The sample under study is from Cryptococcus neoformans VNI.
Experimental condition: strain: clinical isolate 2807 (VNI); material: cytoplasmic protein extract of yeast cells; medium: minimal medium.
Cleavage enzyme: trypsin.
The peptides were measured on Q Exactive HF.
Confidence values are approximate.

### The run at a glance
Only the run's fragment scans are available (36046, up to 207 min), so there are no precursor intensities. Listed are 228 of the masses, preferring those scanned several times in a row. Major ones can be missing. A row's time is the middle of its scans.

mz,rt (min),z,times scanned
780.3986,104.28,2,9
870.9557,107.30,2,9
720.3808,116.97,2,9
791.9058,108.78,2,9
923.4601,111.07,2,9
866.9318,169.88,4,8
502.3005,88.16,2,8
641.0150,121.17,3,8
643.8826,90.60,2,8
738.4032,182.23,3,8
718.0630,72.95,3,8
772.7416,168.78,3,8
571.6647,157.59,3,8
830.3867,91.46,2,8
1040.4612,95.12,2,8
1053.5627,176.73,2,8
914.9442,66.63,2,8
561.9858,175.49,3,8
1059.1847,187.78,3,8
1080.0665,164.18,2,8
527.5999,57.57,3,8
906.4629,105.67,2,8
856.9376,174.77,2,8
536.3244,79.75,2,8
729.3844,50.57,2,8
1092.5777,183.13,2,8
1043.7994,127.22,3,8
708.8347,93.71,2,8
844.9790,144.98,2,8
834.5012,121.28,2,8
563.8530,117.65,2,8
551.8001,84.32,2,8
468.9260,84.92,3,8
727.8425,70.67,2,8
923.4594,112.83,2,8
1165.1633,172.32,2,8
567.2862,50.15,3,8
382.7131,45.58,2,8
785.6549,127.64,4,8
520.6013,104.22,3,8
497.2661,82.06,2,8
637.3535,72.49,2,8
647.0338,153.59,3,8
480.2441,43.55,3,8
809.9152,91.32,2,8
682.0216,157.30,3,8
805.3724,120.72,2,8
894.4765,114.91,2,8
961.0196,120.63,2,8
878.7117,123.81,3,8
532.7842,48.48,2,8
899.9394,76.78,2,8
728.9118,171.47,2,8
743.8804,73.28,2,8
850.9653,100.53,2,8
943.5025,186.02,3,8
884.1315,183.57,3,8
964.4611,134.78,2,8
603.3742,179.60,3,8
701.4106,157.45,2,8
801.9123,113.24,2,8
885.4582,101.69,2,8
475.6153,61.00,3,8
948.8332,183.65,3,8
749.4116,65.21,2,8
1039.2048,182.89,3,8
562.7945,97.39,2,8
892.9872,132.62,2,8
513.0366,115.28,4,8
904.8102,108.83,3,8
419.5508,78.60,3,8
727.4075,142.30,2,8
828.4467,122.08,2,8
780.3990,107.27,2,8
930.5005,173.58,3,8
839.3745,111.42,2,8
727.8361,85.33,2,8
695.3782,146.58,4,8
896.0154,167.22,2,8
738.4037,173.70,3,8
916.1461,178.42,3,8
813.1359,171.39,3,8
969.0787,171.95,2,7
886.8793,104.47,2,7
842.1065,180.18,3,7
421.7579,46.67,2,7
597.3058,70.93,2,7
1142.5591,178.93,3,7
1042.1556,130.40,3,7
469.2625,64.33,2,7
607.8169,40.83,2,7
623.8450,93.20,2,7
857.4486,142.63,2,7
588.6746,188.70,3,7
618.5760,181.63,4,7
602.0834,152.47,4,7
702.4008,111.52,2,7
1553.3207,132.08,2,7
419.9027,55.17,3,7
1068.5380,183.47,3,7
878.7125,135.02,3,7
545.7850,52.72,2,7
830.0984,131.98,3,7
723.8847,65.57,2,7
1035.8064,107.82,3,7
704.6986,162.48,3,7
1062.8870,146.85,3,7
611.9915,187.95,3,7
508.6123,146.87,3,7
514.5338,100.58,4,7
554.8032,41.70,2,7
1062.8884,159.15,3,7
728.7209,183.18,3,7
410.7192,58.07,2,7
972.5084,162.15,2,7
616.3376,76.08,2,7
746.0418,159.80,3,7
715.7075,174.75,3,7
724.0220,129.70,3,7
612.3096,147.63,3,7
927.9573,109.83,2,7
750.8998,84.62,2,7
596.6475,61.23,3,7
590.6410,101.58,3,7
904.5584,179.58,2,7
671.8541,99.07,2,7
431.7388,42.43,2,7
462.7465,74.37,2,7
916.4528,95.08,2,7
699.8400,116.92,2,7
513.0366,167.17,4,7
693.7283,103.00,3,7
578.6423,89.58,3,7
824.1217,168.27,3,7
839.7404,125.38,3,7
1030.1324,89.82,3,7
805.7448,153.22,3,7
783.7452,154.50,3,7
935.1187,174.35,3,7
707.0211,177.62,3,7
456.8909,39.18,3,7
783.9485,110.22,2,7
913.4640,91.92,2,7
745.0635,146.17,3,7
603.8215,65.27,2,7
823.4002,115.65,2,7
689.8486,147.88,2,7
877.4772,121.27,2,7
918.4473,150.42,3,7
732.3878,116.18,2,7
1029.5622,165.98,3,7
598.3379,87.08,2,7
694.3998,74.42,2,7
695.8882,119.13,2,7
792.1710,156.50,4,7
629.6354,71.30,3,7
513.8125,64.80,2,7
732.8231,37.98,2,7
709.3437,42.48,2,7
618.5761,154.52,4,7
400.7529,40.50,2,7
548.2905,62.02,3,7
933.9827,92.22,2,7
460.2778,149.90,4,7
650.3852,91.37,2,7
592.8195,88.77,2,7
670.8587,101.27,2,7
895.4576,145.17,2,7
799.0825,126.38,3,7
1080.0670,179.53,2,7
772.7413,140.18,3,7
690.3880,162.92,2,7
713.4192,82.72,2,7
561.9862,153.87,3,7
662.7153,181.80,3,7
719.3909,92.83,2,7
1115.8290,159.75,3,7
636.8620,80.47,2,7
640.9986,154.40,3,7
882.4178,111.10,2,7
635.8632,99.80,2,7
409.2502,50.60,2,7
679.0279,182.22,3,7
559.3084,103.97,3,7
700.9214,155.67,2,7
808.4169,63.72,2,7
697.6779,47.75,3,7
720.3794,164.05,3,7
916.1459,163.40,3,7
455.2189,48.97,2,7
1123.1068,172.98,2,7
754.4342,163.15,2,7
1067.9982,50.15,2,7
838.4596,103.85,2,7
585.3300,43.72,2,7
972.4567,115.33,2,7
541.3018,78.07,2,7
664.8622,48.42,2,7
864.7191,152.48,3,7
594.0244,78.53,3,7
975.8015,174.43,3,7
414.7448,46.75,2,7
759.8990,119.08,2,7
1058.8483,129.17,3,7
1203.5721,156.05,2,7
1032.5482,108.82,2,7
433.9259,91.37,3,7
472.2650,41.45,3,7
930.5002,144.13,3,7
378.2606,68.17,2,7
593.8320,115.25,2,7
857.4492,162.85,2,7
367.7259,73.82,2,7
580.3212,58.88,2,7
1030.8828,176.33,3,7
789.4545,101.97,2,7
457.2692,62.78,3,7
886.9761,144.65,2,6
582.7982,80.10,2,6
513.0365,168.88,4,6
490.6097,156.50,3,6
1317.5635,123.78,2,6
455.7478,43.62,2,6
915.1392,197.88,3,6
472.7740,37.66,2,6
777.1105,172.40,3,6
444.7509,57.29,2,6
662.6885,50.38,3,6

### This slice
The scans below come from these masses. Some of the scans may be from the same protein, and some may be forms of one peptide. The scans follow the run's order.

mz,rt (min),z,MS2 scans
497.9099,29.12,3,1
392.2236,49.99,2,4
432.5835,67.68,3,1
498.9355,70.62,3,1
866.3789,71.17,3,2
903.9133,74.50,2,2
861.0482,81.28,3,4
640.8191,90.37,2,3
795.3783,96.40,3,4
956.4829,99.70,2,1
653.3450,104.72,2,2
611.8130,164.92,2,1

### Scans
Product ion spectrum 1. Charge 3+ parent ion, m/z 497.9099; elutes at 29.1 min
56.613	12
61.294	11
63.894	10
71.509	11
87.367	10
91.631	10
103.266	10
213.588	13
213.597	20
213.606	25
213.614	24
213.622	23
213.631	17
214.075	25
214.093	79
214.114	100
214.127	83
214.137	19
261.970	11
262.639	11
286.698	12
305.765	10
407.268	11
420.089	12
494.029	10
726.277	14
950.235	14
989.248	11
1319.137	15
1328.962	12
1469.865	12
Fragment assignments: -
Peptide matches: {"ELPSPPSDAYLM(ox)R": "45%"}

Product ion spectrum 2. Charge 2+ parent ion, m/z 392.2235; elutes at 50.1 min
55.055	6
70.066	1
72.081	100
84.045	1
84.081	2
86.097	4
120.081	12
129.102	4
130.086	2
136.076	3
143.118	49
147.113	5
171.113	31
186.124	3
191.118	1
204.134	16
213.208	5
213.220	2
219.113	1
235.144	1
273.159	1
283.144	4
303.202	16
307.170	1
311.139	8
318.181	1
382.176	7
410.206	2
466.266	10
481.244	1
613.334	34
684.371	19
Fragment assignments: immonium V at 72.081, immonium K-NH3 at 84.081, immonium F at 120.081, y1-H2O at 129.102, y1-NH3 at 130.086, immonium Y at 136.076, a2 at 143.118, y1 at 147.113, b2 at 171.113, y2-H2O at 186.124, int. AF-CO at 191.118, y2 at 204.134, int. AF at 219.113, int. FY-CO at 283.144, y3 at 303.202, y5²⁺ at 307.170, int. FY at 311.139, b3 at 318.181, int. AFY at 382.176, int. FYV at 410.206, y4 at 466.266, b4 at 481.244, y5 at 613.334, y6 at 684.371
Peptide matches: {"VAFYVGK": "99%"}

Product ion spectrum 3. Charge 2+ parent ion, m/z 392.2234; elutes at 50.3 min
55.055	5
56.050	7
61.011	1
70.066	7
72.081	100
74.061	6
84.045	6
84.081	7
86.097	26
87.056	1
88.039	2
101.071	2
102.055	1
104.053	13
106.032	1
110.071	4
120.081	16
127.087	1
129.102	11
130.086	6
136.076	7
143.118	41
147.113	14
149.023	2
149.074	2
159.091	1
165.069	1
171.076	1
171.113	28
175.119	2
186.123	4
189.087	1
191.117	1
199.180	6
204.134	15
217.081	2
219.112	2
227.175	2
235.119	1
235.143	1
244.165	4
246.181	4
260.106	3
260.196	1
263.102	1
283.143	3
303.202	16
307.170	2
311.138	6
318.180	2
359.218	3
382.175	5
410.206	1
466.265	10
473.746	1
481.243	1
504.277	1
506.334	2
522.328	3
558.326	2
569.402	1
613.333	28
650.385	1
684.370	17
The same precursor as scan 2 and at about the same time. Recurring here: that scan's b4, y1, y2, y3, y4, y5, y5²⁺ and y6.
Fragment assignments: immonium V at 72.081, immonium K-NH3 at 84.081, immonium F at 120.081, y1-H2O at 129.102, y1-NH3 at 130.086, immonium Y at 136.076, a2 at 143.118, y1 at 147.113, b2 at 171.113, y2-H2O at 186.123, int. AF-CO at 191.117, y2 at 204.134, int. AF at 219.112, int. FY-CO at 283.143, y3 at 303.202, y5²⁺ at 307.170, int. FY at 311.138, b3 at 318.180, int. AFY at 382.175, int. FYV at 410.206, y4 at 466.265, b4 at 481.243, y5 at 613.333, y6 at 684.370
Peptide matches: {"VAFYVGK": "99%"}

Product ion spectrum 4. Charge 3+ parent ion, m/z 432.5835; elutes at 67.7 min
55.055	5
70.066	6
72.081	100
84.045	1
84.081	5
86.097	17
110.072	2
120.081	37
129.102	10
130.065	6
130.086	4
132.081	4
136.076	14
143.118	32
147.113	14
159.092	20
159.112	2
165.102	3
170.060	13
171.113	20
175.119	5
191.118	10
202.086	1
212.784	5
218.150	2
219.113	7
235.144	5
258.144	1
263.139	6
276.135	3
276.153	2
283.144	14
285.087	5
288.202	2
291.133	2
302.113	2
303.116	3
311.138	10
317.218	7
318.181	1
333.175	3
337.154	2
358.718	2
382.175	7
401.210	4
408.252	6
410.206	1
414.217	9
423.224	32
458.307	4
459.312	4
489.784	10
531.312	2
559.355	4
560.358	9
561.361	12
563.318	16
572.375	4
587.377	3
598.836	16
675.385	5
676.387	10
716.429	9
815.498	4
Against scan 2, the neutral mass is about 512.30 Da heavier. The peaks in common include that scan's b2, b3 and y1. Moved by the same mass, divided by the ion's charge: scan 2's y2 to 716.429 (y7 here), y3 to 815.498 (y8 here), y5²⁺ to 563.318 (y10²⁺ here).
Fragment assignments: immonium V at 72.081, immonium K-NH3 at 84.081, immonium L/I at 86.097, immonium F at 120.081, y1-H2O at 129.102, y1-NH3 at 130.086, immonium Y at 136.076, a2 at 143.118, y1 at 147.113, y3²⁺ at 159.112, b2 at 171.113, int. AF-CO at 191.118, int. AF at 219.113, int. YV-CO at 235.144, int. YV at 263.139, int. FY-CO at 283.144, int. FY at 311.138, y3 at 317.218, b3 at 318.181, y7²⁺ at 358.718, int. AFY at 382.175, y8²⁺ at 408.252, int. FYV at 410.206, y9²⁺ at 489.784, y5 at 531.312, y10²⁺ at 563.318, y11²⁺ at 598.836, y7 at 716.429, y8 at 815.498
Peptide matches: {"VAFYVGKVDGLK": "99%"}

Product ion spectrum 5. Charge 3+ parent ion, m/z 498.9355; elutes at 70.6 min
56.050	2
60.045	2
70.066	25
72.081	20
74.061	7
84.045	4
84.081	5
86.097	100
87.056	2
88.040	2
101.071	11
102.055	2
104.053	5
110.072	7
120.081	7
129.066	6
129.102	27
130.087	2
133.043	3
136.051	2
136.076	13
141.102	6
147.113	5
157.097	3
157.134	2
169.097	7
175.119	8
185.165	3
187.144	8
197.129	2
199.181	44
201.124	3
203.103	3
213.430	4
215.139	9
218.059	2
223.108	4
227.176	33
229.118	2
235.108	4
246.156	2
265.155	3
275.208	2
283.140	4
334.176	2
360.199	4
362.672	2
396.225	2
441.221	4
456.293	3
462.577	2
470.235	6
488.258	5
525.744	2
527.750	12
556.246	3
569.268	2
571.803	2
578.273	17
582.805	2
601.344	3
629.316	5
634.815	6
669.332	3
Fragment assignments: -
Peptide matches: no reliable match

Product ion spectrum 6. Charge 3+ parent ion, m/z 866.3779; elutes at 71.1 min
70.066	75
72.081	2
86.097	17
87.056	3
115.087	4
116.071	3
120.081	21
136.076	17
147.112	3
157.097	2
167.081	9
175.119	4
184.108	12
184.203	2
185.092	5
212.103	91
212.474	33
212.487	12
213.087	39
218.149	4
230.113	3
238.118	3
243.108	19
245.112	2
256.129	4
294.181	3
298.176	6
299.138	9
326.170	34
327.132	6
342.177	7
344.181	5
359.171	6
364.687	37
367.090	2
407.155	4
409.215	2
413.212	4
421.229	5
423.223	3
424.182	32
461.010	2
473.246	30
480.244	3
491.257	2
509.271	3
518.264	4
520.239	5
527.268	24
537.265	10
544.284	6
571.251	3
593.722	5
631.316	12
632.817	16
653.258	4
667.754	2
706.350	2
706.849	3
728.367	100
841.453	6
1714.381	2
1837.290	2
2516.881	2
Fragment assignments: immonium P at 70.066, immonium L/I at 86.097, immonium N at 87.056, immonium F at 120.081, immonium Y at 136.076, int. PS-CO at 157.097, int. PS-H2O at 167.081, y1 at 175.119, int. PN-CO at 184.108, int. PS at 185.092, int. PN at 212.103, int. PD at 213.087, int. PSA-H2O at 238.118, int. PSA at 256.129, int. LPS at 298.176, a2 at 299.138, int. PDL at 326.170, b2 at 327.132, y3-NH3 at 359.171, y7²⁺ at 364.687, y8²⁺ at 421.229, int. PDLP at 423.223, int. PNPD at 424.182, y4 at 473.246, y10-H2O²⁺ at 518.264, y10²⁺ at 527.268, int. PNPDL at 537.265, y5 at 544.284, b9²⁺ at 593.722, y6 at 631.316, y12²⁺ at 632.817, y13²⁺ at 706.350, y13²⁺ 13C at 706.849, y7 at 728.367, y8 at 841.453
Peptide matches: {"YYTEHM(ox)TEDFPNPDLPSAPNSR": "90%"}

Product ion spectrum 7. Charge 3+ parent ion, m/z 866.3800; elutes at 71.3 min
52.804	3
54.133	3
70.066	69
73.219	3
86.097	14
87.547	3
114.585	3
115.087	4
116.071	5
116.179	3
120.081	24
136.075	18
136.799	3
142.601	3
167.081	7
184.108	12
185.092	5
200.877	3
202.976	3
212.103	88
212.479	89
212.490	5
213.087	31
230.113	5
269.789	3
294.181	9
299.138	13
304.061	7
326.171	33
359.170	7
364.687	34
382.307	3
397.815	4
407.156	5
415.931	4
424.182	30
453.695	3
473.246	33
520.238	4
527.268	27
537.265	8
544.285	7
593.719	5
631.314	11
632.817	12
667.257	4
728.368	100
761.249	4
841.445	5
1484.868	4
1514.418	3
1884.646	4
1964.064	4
The same precursor as scan 6 and at about the same time. The peaks in common include scan 6's y4, y5, y6, y7, y7²⁺, y8, y10²⁺ and y12²⁺.
Fragment assignments: immonium P at 70.066, immonium L/I at 86.097, immonium F at 120.081, immonium Y at 136.075, int. PS-H2O at 167.081, int. PN-CO at 184.108, int. PS at 185.092, int. PN at 212.103, int. PD at 213.087, a2 at 299.138, int. PDL at 326.171, y3-NH3 at 359.170, y7²⁺ at 364.687, int. PNPD at 424.182, y4 at 473.246, y10²⁺ at 527.268, int. PNPDL at 537.265, y5 at 544.285, b9²⁺ at 593.719, y6 at 631.314, y12²⁺ at 632.817, b10²⁺ at 667.257, y7 at 728.368, y8 at 841.445
Peptide matches: {"YYTEHM(ox)TEDFPNPDLPSAPNSR": "90%"}

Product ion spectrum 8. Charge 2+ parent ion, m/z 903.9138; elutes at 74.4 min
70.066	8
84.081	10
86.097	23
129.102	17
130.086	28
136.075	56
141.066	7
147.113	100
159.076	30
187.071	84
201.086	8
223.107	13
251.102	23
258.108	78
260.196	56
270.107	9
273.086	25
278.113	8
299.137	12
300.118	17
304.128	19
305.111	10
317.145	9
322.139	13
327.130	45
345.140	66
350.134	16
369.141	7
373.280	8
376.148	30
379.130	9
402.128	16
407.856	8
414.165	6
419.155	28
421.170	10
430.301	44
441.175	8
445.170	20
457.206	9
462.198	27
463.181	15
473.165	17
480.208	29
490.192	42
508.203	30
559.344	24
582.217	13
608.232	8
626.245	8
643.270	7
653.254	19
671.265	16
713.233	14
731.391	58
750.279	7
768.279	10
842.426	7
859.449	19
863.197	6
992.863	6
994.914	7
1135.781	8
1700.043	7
Fragment assignments: immonium K-NH3 at 84.081, immonium L/I at 86.097, y1-H2O at 129.102, y1-NH3 at 130.086, immonium Y at 136.075, y1 at 147.113, a2 at 159.076, b2 at 187.071, int. EA at 201.086, int. SY-CO at 223.107, int. SY at 251.102, b3 at 258.108, y2 at 260.196, int. YN at 278.113, int. ASY-H2O at 304.128, a4 at 317.145, int. ASY at 322.139, b4-H2O at 327.130, b4 at 345.140, y3 at 373.280, int. SYY at 414.165, y4 at 430.301, int. YYN at 441.175, a5 at 480.208, b5-H2O at 490.192, b5 at 508.203, y5 at 559.344, a6 at 643.270, b6-H2O at 653.254, b6 at 671.265, y7 at 731.391, b7-NH3 at 768.279, y8-NH3 at 842.426, y8 at 859.449
Peptide matches: {"GEASYYNYQGDEGLIK": "99%"}

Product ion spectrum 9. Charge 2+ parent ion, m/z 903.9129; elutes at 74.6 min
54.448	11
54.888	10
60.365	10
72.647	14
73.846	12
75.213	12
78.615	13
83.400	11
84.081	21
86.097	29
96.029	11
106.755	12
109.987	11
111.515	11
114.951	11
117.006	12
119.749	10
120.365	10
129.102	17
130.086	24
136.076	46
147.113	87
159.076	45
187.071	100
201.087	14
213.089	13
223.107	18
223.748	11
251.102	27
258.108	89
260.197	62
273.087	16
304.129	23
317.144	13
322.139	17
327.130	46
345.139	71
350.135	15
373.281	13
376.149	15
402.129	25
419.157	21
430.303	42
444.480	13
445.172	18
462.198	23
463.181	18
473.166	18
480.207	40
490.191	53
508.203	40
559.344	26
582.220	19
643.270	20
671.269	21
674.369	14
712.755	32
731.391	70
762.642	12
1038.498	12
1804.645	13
The same precursor as scan 8 and at about the same time. Recurring here: that scan's b5, b6, y1, y2, y3, y4, y5 and y7.
Fragment assignments: immonium K-NH3 at 84.081, immonium L/I at 86.097, y1-H2O at 129.102, y1-NH3 at 130.086, immonium Y at 136.076, y1 at 147.113, a2 at 159.076, b2 at 187.071, int. EA at 201.087, int. SY-CO at 223.107, int. SY at 251.102, b3 at 258.108, y2 at 260.197, int. ASY-H2O at 304.129, a4 at 317.144, int. ASY at 322.139, b4-H2O at 327.130, b4 at 345.139, y3 at 373.281, y4 at 430.303, a5 at 480.207, b5-H2O at 490.191, b5 at 508.203, y5 at 559.344, a6 at 643.270, b6 at 671.269, y6 at 674.369, y7 at 731.391
Peptide matches: {"GEASYYNYQGDEGLIK": "99%"}

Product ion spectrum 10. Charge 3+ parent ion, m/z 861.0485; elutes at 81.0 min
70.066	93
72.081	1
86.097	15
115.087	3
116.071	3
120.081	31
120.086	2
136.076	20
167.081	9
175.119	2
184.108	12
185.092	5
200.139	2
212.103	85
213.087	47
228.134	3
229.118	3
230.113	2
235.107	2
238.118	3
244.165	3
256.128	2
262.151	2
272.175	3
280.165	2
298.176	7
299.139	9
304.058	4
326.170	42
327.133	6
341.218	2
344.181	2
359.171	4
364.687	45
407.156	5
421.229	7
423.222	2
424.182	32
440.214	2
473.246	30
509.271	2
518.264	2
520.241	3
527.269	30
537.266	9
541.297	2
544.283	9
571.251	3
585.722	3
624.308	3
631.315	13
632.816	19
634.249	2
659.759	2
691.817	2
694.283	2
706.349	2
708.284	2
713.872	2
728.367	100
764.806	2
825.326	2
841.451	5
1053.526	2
Relative to scan 6, the neutral mass is about 15.99 Da lighter. Recurring here: scan 6's y6, y7, y7²⁺, y8, y8²⁺, y10²⁺, y12²⁺ and y13²⁺. Moved by the same mass, divided by the ion's charge: that scan's b9²⁺ to 585.722.
Fragment assignments: immonium P at 70.066, immonium L/I at 86.097, immonium F at 120.081, immonium Y at 136.076, int. PS-H2O at 167.081, y1 at 175.119, int. PN-CO at 184.108, int. PS at 185.092, int. PN at 212.103, int. PD at 213.087, int. DL at 229.118, int. PSA-H2O at 238.118, int. PSA at 256.128, y2 at 262.151, int. LPS-H2O at 280.165, int. LPS at 298.176, a2 at 299.139, int. PDL at 326.170, b2 at 327.133, int. FPN at 359.171, y7²⁺ at 364.687, y8²⁺ at 421.229, int. PDLP at 423.222, int. PNPD at 424.182, int. NPDL at 440.214, y4 at 473.246, y10-H2O²⁺ at 518.264, y10²⁺ at 527.269, int. PNPDL at 537.266, y5 at 544.283, b9²⁺ at 585.722, y12-NH3²⁺ at 624.308, y6 at 631.315, y12²⁺ at 632.816, b5 at 694.283, y13²⁺ at 706.349, y7 at 728.367, b12²⁺ at 764.806, b6 at 825.326, y8 at 841.451, y10 at 1053.526
Peptide matches: {"YYTEHMTEDFPNPDLPSAPNSR": "99%"}

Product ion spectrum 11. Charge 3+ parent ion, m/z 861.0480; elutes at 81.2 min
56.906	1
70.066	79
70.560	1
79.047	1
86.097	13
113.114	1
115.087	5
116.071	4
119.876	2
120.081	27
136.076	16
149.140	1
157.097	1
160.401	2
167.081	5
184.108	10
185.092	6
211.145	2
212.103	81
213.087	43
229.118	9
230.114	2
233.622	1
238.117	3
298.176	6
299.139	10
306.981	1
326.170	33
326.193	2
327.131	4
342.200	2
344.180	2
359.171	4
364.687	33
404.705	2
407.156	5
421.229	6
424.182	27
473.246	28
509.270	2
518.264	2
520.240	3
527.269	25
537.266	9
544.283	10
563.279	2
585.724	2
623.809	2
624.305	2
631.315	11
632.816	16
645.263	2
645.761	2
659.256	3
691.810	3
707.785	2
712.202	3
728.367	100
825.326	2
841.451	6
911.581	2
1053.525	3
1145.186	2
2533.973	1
Same precursor as scan 10 and at about the same time. Recurring here: that scan's y6, y7, y7²⁺, y8, y8²⁺, y10, y10²⁺ and y12²⁺.
Fragment assignments: immonium P at 70.066, immonium L/I at 86.097, immonium F at 120.081, immonium Y at 136.076, int. PS-CO at 157.097, int. PS-H2O at 167.081, int. PN-CO at 184.108, int. PS at 185.092, int. LP at 211.145, int. PN at 212.103, int. PD at 213.087, int. DL at 229.118, int. LPS at 298.176, a2 at 299.139, int. PDL at 326.170, b2 at 327.131, y3-NH3 at 359.171, y7²⁺ at 364.687, y8²⁺ at 421.229, int. PNPD at 424.182, y4 at 473.246, y10-H2O²⁺ at 518.264, y10²⁺ at 527.269, int. PNPDL at 537.266, y5 at 544.283, b9²⁺ at 585.724, y12-H2O²⁺ at 623.809, y12-NH3²⁺ at 624.305, y6 at 631.315, y12²⁺ at 632.816, b10²⁺ at 659.256, b11²⁺ at 707.785, y7 at 728.367, b6 at 825.326, y8 at 841.451, y10 at 1053.525
Peptide matches: {"YYTEHMTEDFPNPDLPSAPNSR": "99%"}

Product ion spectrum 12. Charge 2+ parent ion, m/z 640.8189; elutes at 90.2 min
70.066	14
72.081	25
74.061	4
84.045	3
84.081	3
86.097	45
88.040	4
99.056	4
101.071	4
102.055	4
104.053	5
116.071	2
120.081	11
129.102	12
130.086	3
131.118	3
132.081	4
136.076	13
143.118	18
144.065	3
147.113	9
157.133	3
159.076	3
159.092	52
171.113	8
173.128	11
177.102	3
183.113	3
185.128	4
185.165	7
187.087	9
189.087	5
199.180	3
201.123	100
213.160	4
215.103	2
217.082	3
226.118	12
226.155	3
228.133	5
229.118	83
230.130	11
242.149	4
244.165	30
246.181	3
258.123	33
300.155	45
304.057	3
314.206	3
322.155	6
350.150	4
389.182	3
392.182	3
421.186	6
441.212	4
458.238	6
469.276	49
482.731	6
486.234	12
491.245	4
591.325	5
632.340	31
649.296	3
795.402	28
Fragment assignments: immonium P at 70.066, immonium Q-NH3 at 84.045, immonium K-NH3 at 84.081, immonium L/I at 86.097, a1 at 88.040, immonium Q at 101.071, y1-H2O at 129.102, y1-NH3 at 130.086, immonium Y at 136.076, y1 at 147.113, int. IA-CO at 157.133, immonium W at 159.092, int. IA at 185.128, a2 at 201.123, int. PQ at 226.118, y2-H2O at 226.155, b2 at 229.118, int. AW-CO at 230.130, y2 at 244.165, int. AW at 258.123, b3 at 300.155, int. WY-CO at 322.155, int. WY at 350.150, int. YPQ at 389.182, int. AWY at 421.186, a4 at 458.238, y4 at 469.276, y7-NH3²⁺ at 482.731, b4 at 486.234, y7²⁺ at 491.245, y5 at 632.340, b5 at 649.296, y6 at 795.402
Peptide matches: {"DIAWYYPQPK": "99%"}

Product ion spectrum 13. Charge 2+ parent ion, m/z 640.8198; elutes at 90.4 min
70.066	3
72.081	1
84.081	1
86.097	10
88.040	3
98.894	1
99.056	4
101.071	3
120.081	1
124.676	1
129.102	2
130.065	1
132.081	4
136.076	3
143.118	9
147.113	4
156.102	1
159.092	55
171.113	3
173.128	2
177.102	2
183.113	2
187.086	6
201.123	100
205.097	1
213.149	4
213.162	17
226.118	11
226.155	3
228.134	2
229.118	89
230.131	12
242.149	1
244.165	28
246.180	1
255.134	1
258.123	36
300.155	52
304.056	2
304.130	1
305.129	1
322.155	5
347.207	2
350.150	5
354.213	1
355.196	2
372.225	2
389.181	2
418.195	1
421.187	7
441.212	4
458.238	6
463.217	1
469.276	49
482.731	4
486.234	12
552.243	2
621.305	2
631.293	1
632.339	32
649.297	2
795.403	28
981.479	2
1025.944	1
Same precursor as scan 12 and at about the same time. Shared peaks include scan 12's b3, b4, b5, y1, y2, y4, y5 and y6.
Fragment assignments: immonium P at 70.066, immonium K-NH3 at 84.081, immonium L/I at 86.097, a1 at 88.040, immonium Q at 101.071, y1-H2O at 129.102, immonium Y at 136.076, y1 at 147.113, immonium W at 159.092, a2 at 201.123, int. PQ at 226.118, y2-H2O at 226.155, b2 at 229.118, int. AW-CO at 230.131, y2 at 244.165, int. AW at 258.123, b3 at 300.155, int. WY-CO at 322.155, int. WY at 350.150, y3-H2O at 354.213, y3-NH3 at 355.196, y3 at 372.225, int. YPQ at 389.181, int. AWY at 421.187, a4 at 458.238, y4 at 469.276, y7-NH3²⁺ at 482.731, b4 at 486.234, int. YYPQ at 552.243, a5 at 621.305, y5 at 632.339, b5 at 649.297, y6 at 795.403, y7 at 981.479
Peptide matches: {"DIAWYYPQPK": "99%"}

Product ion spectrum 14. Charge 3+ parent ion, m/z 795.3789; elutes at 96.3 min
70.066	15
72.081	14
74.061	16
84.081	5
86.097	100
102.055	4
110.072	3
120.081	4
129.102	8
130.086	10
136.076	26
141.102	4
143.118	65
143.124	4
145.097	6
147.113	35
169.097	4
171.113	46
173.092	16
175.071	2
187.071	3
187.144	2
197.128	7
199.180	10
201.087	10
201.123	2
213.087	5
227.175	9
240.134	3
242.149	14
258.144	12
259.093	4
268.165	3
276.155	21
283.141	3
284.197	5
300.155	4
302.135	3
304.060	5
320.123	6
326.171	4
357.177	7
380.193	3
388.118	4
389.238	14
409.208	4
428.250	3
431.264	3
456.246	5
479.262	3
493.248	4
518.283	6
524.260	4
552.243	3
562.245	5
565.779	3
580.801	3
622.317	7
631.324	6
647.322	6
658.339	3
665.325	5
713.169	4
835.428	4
Fragment assignments: immonium P at 70.066, immonium V at 72.081, y1²⁺ at 74.061, immonium K-NH3 at 84.081, immonium L/I at 86.097, immonium E at 102.055, immonium H at 110.072, y1-H2O at 129.102, y1-NH3 at 130.086, a2 at 143.118, int. TA-CO at 145.097, y1 at 147.113, b2 at 171.113, int. TA at 173.092, int. AD at 187.071, int. AE at 201.087, int. PD at 213.087, b3 at 242.149, y2-H2O at 258.144, int. EE at 259.093, y2 at 276.155, int. LAD at 300.155, int. TAE at 302.135, int. LPD at 326.171, b4 at 357.177, int. EHL at 380.193, y3 at 389.238, b8-H2O²⁺ at 409.208, a5 at 428.250, b5 at 456.246, int. VEHL at 479.262, y4 at 518.283, b10²⁺ at 524.260, y9²⁺ at 562.245, b11²⁺ at 580.801, b12-H2O²⁺ at 622.317, b12²⁺ at 631.324, y5 at 647.322, b8 at 835.428
Peptide matches: {"GLADVEHLPDLTAEEM(ox)EEIEK": "99%"}

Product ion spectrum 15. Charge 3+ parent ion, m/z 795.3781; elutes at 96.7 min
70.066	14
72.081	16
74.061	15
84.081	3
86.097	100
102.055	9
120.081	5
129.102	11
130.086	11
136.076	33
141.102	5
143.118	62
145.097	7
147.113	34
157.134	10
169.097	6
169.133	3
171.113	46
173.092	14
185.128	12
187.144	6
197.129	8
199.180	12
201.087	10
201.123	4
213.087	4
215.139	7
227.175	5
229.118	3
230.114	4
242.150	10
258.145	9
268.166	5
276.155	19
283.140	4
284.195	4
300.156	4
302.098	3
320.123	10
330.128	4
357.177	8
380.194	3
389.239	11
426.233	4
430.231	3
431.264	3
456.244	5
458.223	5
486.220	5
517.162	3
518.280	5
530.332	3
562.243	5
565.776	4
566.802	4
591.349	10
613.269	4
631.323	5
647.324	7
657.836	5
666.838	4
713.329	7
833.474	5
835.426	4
Same precursor as scan 14 and at about the same time. Shared peaks include scan 14's b12²⁺, y1, y1²⁺, y2, y3, y4, y5 and y9²⁺.
Fragment assignments: immonium P at 70.066, immonium V at 72.081, y1²⁺ at 74.061, immonium K-NH3 at 84.081, immonium L/I at 86.097, immonium E at 102.055, y1-H2O at 129.102, y1-NH3 at 130.086, a2 at 143.118, int. TA-CO at 145.097, y1 at 147.113, int. LA-CO at 157.134, b2 at 171.113, int. TA at 173.092, int. LA at 185.128, int. LT-CO at 187.144, int. LT-H2O at 197.129, int. AE at 201.087, int. VE-CO at 201.123, int. PD at 213.087, int. LT at 215.139, int. VE at 229.118, b3 at 242.150, y2-H2O at 258.145, y2 at 276.155, int. LAD at 300.156, int. AEE at 330.128, b4 at 357.177, int. EHL at 380.194, y3 at 389.239, b5 at 456.244, y4 at 518.280, y9²⁺ at 562.243, b12²⁺ at 631.323, y5 at 647.324, b13-H2O²⁺ at 657.836, b13²⁺ at 666.838, b8 at 835.426
Peptide matches: {"GLADVEHLPDLTAEEM(ox)EEIEK": "99%"}

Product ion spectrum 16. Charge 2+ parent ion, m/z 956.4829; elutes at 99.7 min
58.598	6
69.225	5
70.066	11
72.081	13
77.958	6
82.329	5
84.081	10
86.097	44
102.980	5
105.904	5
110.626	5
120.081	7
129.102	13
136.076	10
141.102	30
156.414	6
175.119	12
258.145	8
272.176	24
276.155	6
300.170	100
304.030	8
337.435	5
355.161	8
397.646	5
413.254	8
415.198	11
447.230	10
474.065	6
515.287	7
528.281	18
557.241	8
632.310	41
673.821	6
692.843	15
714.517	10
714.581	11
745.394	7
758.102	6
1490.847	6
Fragment assignments: -
Peptide matches: unknown

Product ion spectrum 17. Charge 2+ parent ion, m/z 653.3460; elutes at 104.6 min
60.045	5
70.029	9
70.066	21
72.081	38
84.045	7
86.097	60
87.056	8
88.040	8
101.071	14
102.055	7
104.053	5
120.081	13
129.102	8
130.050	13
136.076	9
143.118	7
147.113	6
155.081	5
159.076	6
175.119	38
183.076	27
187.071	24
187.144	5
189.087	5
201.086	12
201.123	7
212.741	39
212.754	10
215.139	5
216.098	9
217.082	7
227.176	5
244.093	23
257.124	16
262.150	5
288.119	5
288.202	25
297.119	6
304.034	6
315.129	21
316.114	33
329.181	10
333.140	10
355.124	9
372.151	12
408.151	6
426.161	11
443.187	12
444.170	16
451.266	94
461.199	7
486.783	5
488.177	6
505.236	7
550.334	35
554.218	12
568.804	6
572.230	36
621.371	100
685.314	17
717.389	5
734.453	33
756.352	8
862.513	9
Fragment assignments: immonium S at 60.045, immonium V at 72.081, immonium Q-NH3 at 84.045, immonium L/I at 86.097, immonium D at 88.040, immonium Q at 101.071, a1 at 102.055, b1 at 130.050, immonium Y at 136.076, int. AD-CO at 159.076, y1 at 175.119, b2-H2O at 183.076, int. AD at 187.071, b2 at 201.086, int. DQ-CO at 216.098, int. DQ at 244.093, int. QQ at 257.124, a3 at 288.119, y2 at 288.202, int. ADQ at 315.129, b3 at 316.114, int. DQQ at 372.151, b4-H2O at 426.161, int. ADQQ at 443.187, b4 at 444.170, y3 at 451.266, y4 at 550.334, b5-H2O at 554.218, b5 at 572.230, y5 at 621.371, b6 at 685.314, y6 at 734.453, b7 at 756.352, y7 at 862.513
Peptide matches: {"(ac)-SADQQIAVYLR": "99%"}

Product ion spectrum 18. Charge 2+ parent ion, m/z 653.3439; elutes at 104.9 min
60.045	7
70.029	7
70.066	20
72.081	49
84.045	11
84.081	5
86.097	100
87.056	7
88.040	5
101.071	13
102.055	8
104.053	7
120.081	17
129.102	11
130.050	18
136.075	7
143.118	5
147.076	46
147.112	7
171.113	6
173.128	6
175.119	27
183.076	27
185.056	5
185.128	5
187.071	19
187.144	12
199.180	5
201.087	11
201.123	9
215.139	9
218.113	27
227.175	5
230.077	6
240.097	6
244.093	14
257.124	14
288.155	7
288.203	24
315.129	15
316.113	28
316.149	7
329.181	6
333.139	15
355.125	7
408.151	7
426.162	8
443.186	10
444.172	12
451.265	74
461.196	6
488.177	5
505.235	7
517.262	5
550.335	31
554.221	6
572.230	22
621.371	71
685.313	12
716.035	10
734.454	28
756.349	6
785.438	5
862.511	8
Same precursor as scan 17 and at about the same time. The peaks in common include scan 17's b7, y1, y2, y3, y4, y5, y6 and y7.
Fragment assignments: immonium S at 60.045, immonium V at 72.081, immonium Q-NH3 at 84.045, immonium L/I at 86.097, immonium D at 88.040, immonium Q at 101.071, a1 at 102.055, b1 at 130.050, immonium Y at 136.075, int. AV-CO at 143.118, int. AV at 171.113, y1 at 175.119, b2-H2O at 183.076, int. IA at 185.128, int. AD at 187.071, b2 at 201.087, int. DQ at 244.093, int. QQ at 257.124, y2 at 288.203, int. ADQ at 315.129, b3 at 316.113, b4-H2O at 426.162, int. ADQQ at 443.186, b4 at 444.172, y3 at 451.265, y4 at 550.335, b5-H2O at 554.221, b5 at 572.230, y5 at 621.371, b6 at 685.313, y6 at 734.454, b7 at 756.349, y7 at 862.511
Peptide matches: {"(ac)-SADQQIAVYLR": "99%"}

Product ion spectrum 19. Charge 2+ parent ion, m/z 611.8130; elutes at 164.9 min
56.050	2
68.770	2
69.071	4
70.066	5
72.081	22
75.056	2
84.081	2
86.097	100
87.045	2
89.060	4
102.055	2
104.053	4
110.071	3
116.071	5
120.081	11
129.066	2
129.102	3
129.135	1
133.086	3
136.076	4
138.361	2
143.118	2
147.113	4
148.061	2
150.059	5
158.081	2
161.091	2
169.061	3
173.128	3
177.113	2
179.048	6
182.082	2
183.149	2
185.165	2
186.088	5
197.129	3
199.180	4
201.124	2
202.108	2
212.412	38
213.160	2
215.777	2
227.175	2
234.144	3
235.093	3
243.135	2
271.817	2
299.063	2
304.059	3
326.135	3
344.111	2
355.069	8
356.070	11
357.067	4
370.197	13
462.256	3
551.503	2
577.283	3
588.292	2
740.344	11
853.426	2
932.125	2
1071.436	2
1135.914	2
Fragment assignments: -
Peptide matches: none found

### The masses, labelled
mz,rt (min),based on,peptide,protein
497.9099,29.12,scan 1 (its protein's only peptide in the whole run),ELPSPPSDAYLM(ox)R (only a guess),"Uncharacterized protein (J9VY22), if the peptide is right (rests on one peptide)"
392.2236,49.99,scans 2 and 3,VAFYVGK,DUF427 domain-containing protein (J9VHI2)
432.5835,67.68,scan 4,VAFYVGKVDGLK,DUF427 domain-containing protein (J9VHI2)
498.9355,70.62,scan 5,not assigned,-
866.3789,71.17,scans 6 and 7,YYTEHM(ox)TEDFPNPDLPSAPNSR,Aldose reductase (J9VHS0)
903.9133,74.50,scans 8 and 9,GEASYYNYQGDEGLIK,DUF427 domain-containing protein (J9VHI2)
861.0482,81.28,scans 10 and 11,YYTEHMTEDFPNPDLPSAPNSR,Aldose reductase (J9VHS0)
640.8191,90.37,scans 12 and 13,DIAWYYPQPK,DUF427 domain-containing protein (J9VHI2)
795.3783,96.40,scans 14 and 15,GLADVEHLPDLTAEEM(ox)EEIEK,Aldose reductase (J9VHS0)
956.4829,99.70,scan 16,not assigned,-
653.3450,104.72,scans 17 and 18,(ac)-SADQQIAVYLR,DUF427 domain-containing protein (J9VHI2)
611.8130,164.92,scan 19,not assigned,-

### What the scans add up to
- Scans 2, 3, 4, 8, 9, 12, 13, 17 and 18: 5 peptides of DUF427 domain-containing protein (CNAG_00711, J9VHI2). These scans cover residues 2-12, 57-82 and 92-103 of its 109 residues.
- Scans 6, 7, 10, 11, 14 and 15: 2 peptides of Aldose reductase (CNAG_02722, J9VHS0). These scans cover residues 258-278 and 287-308 of its 313 residues.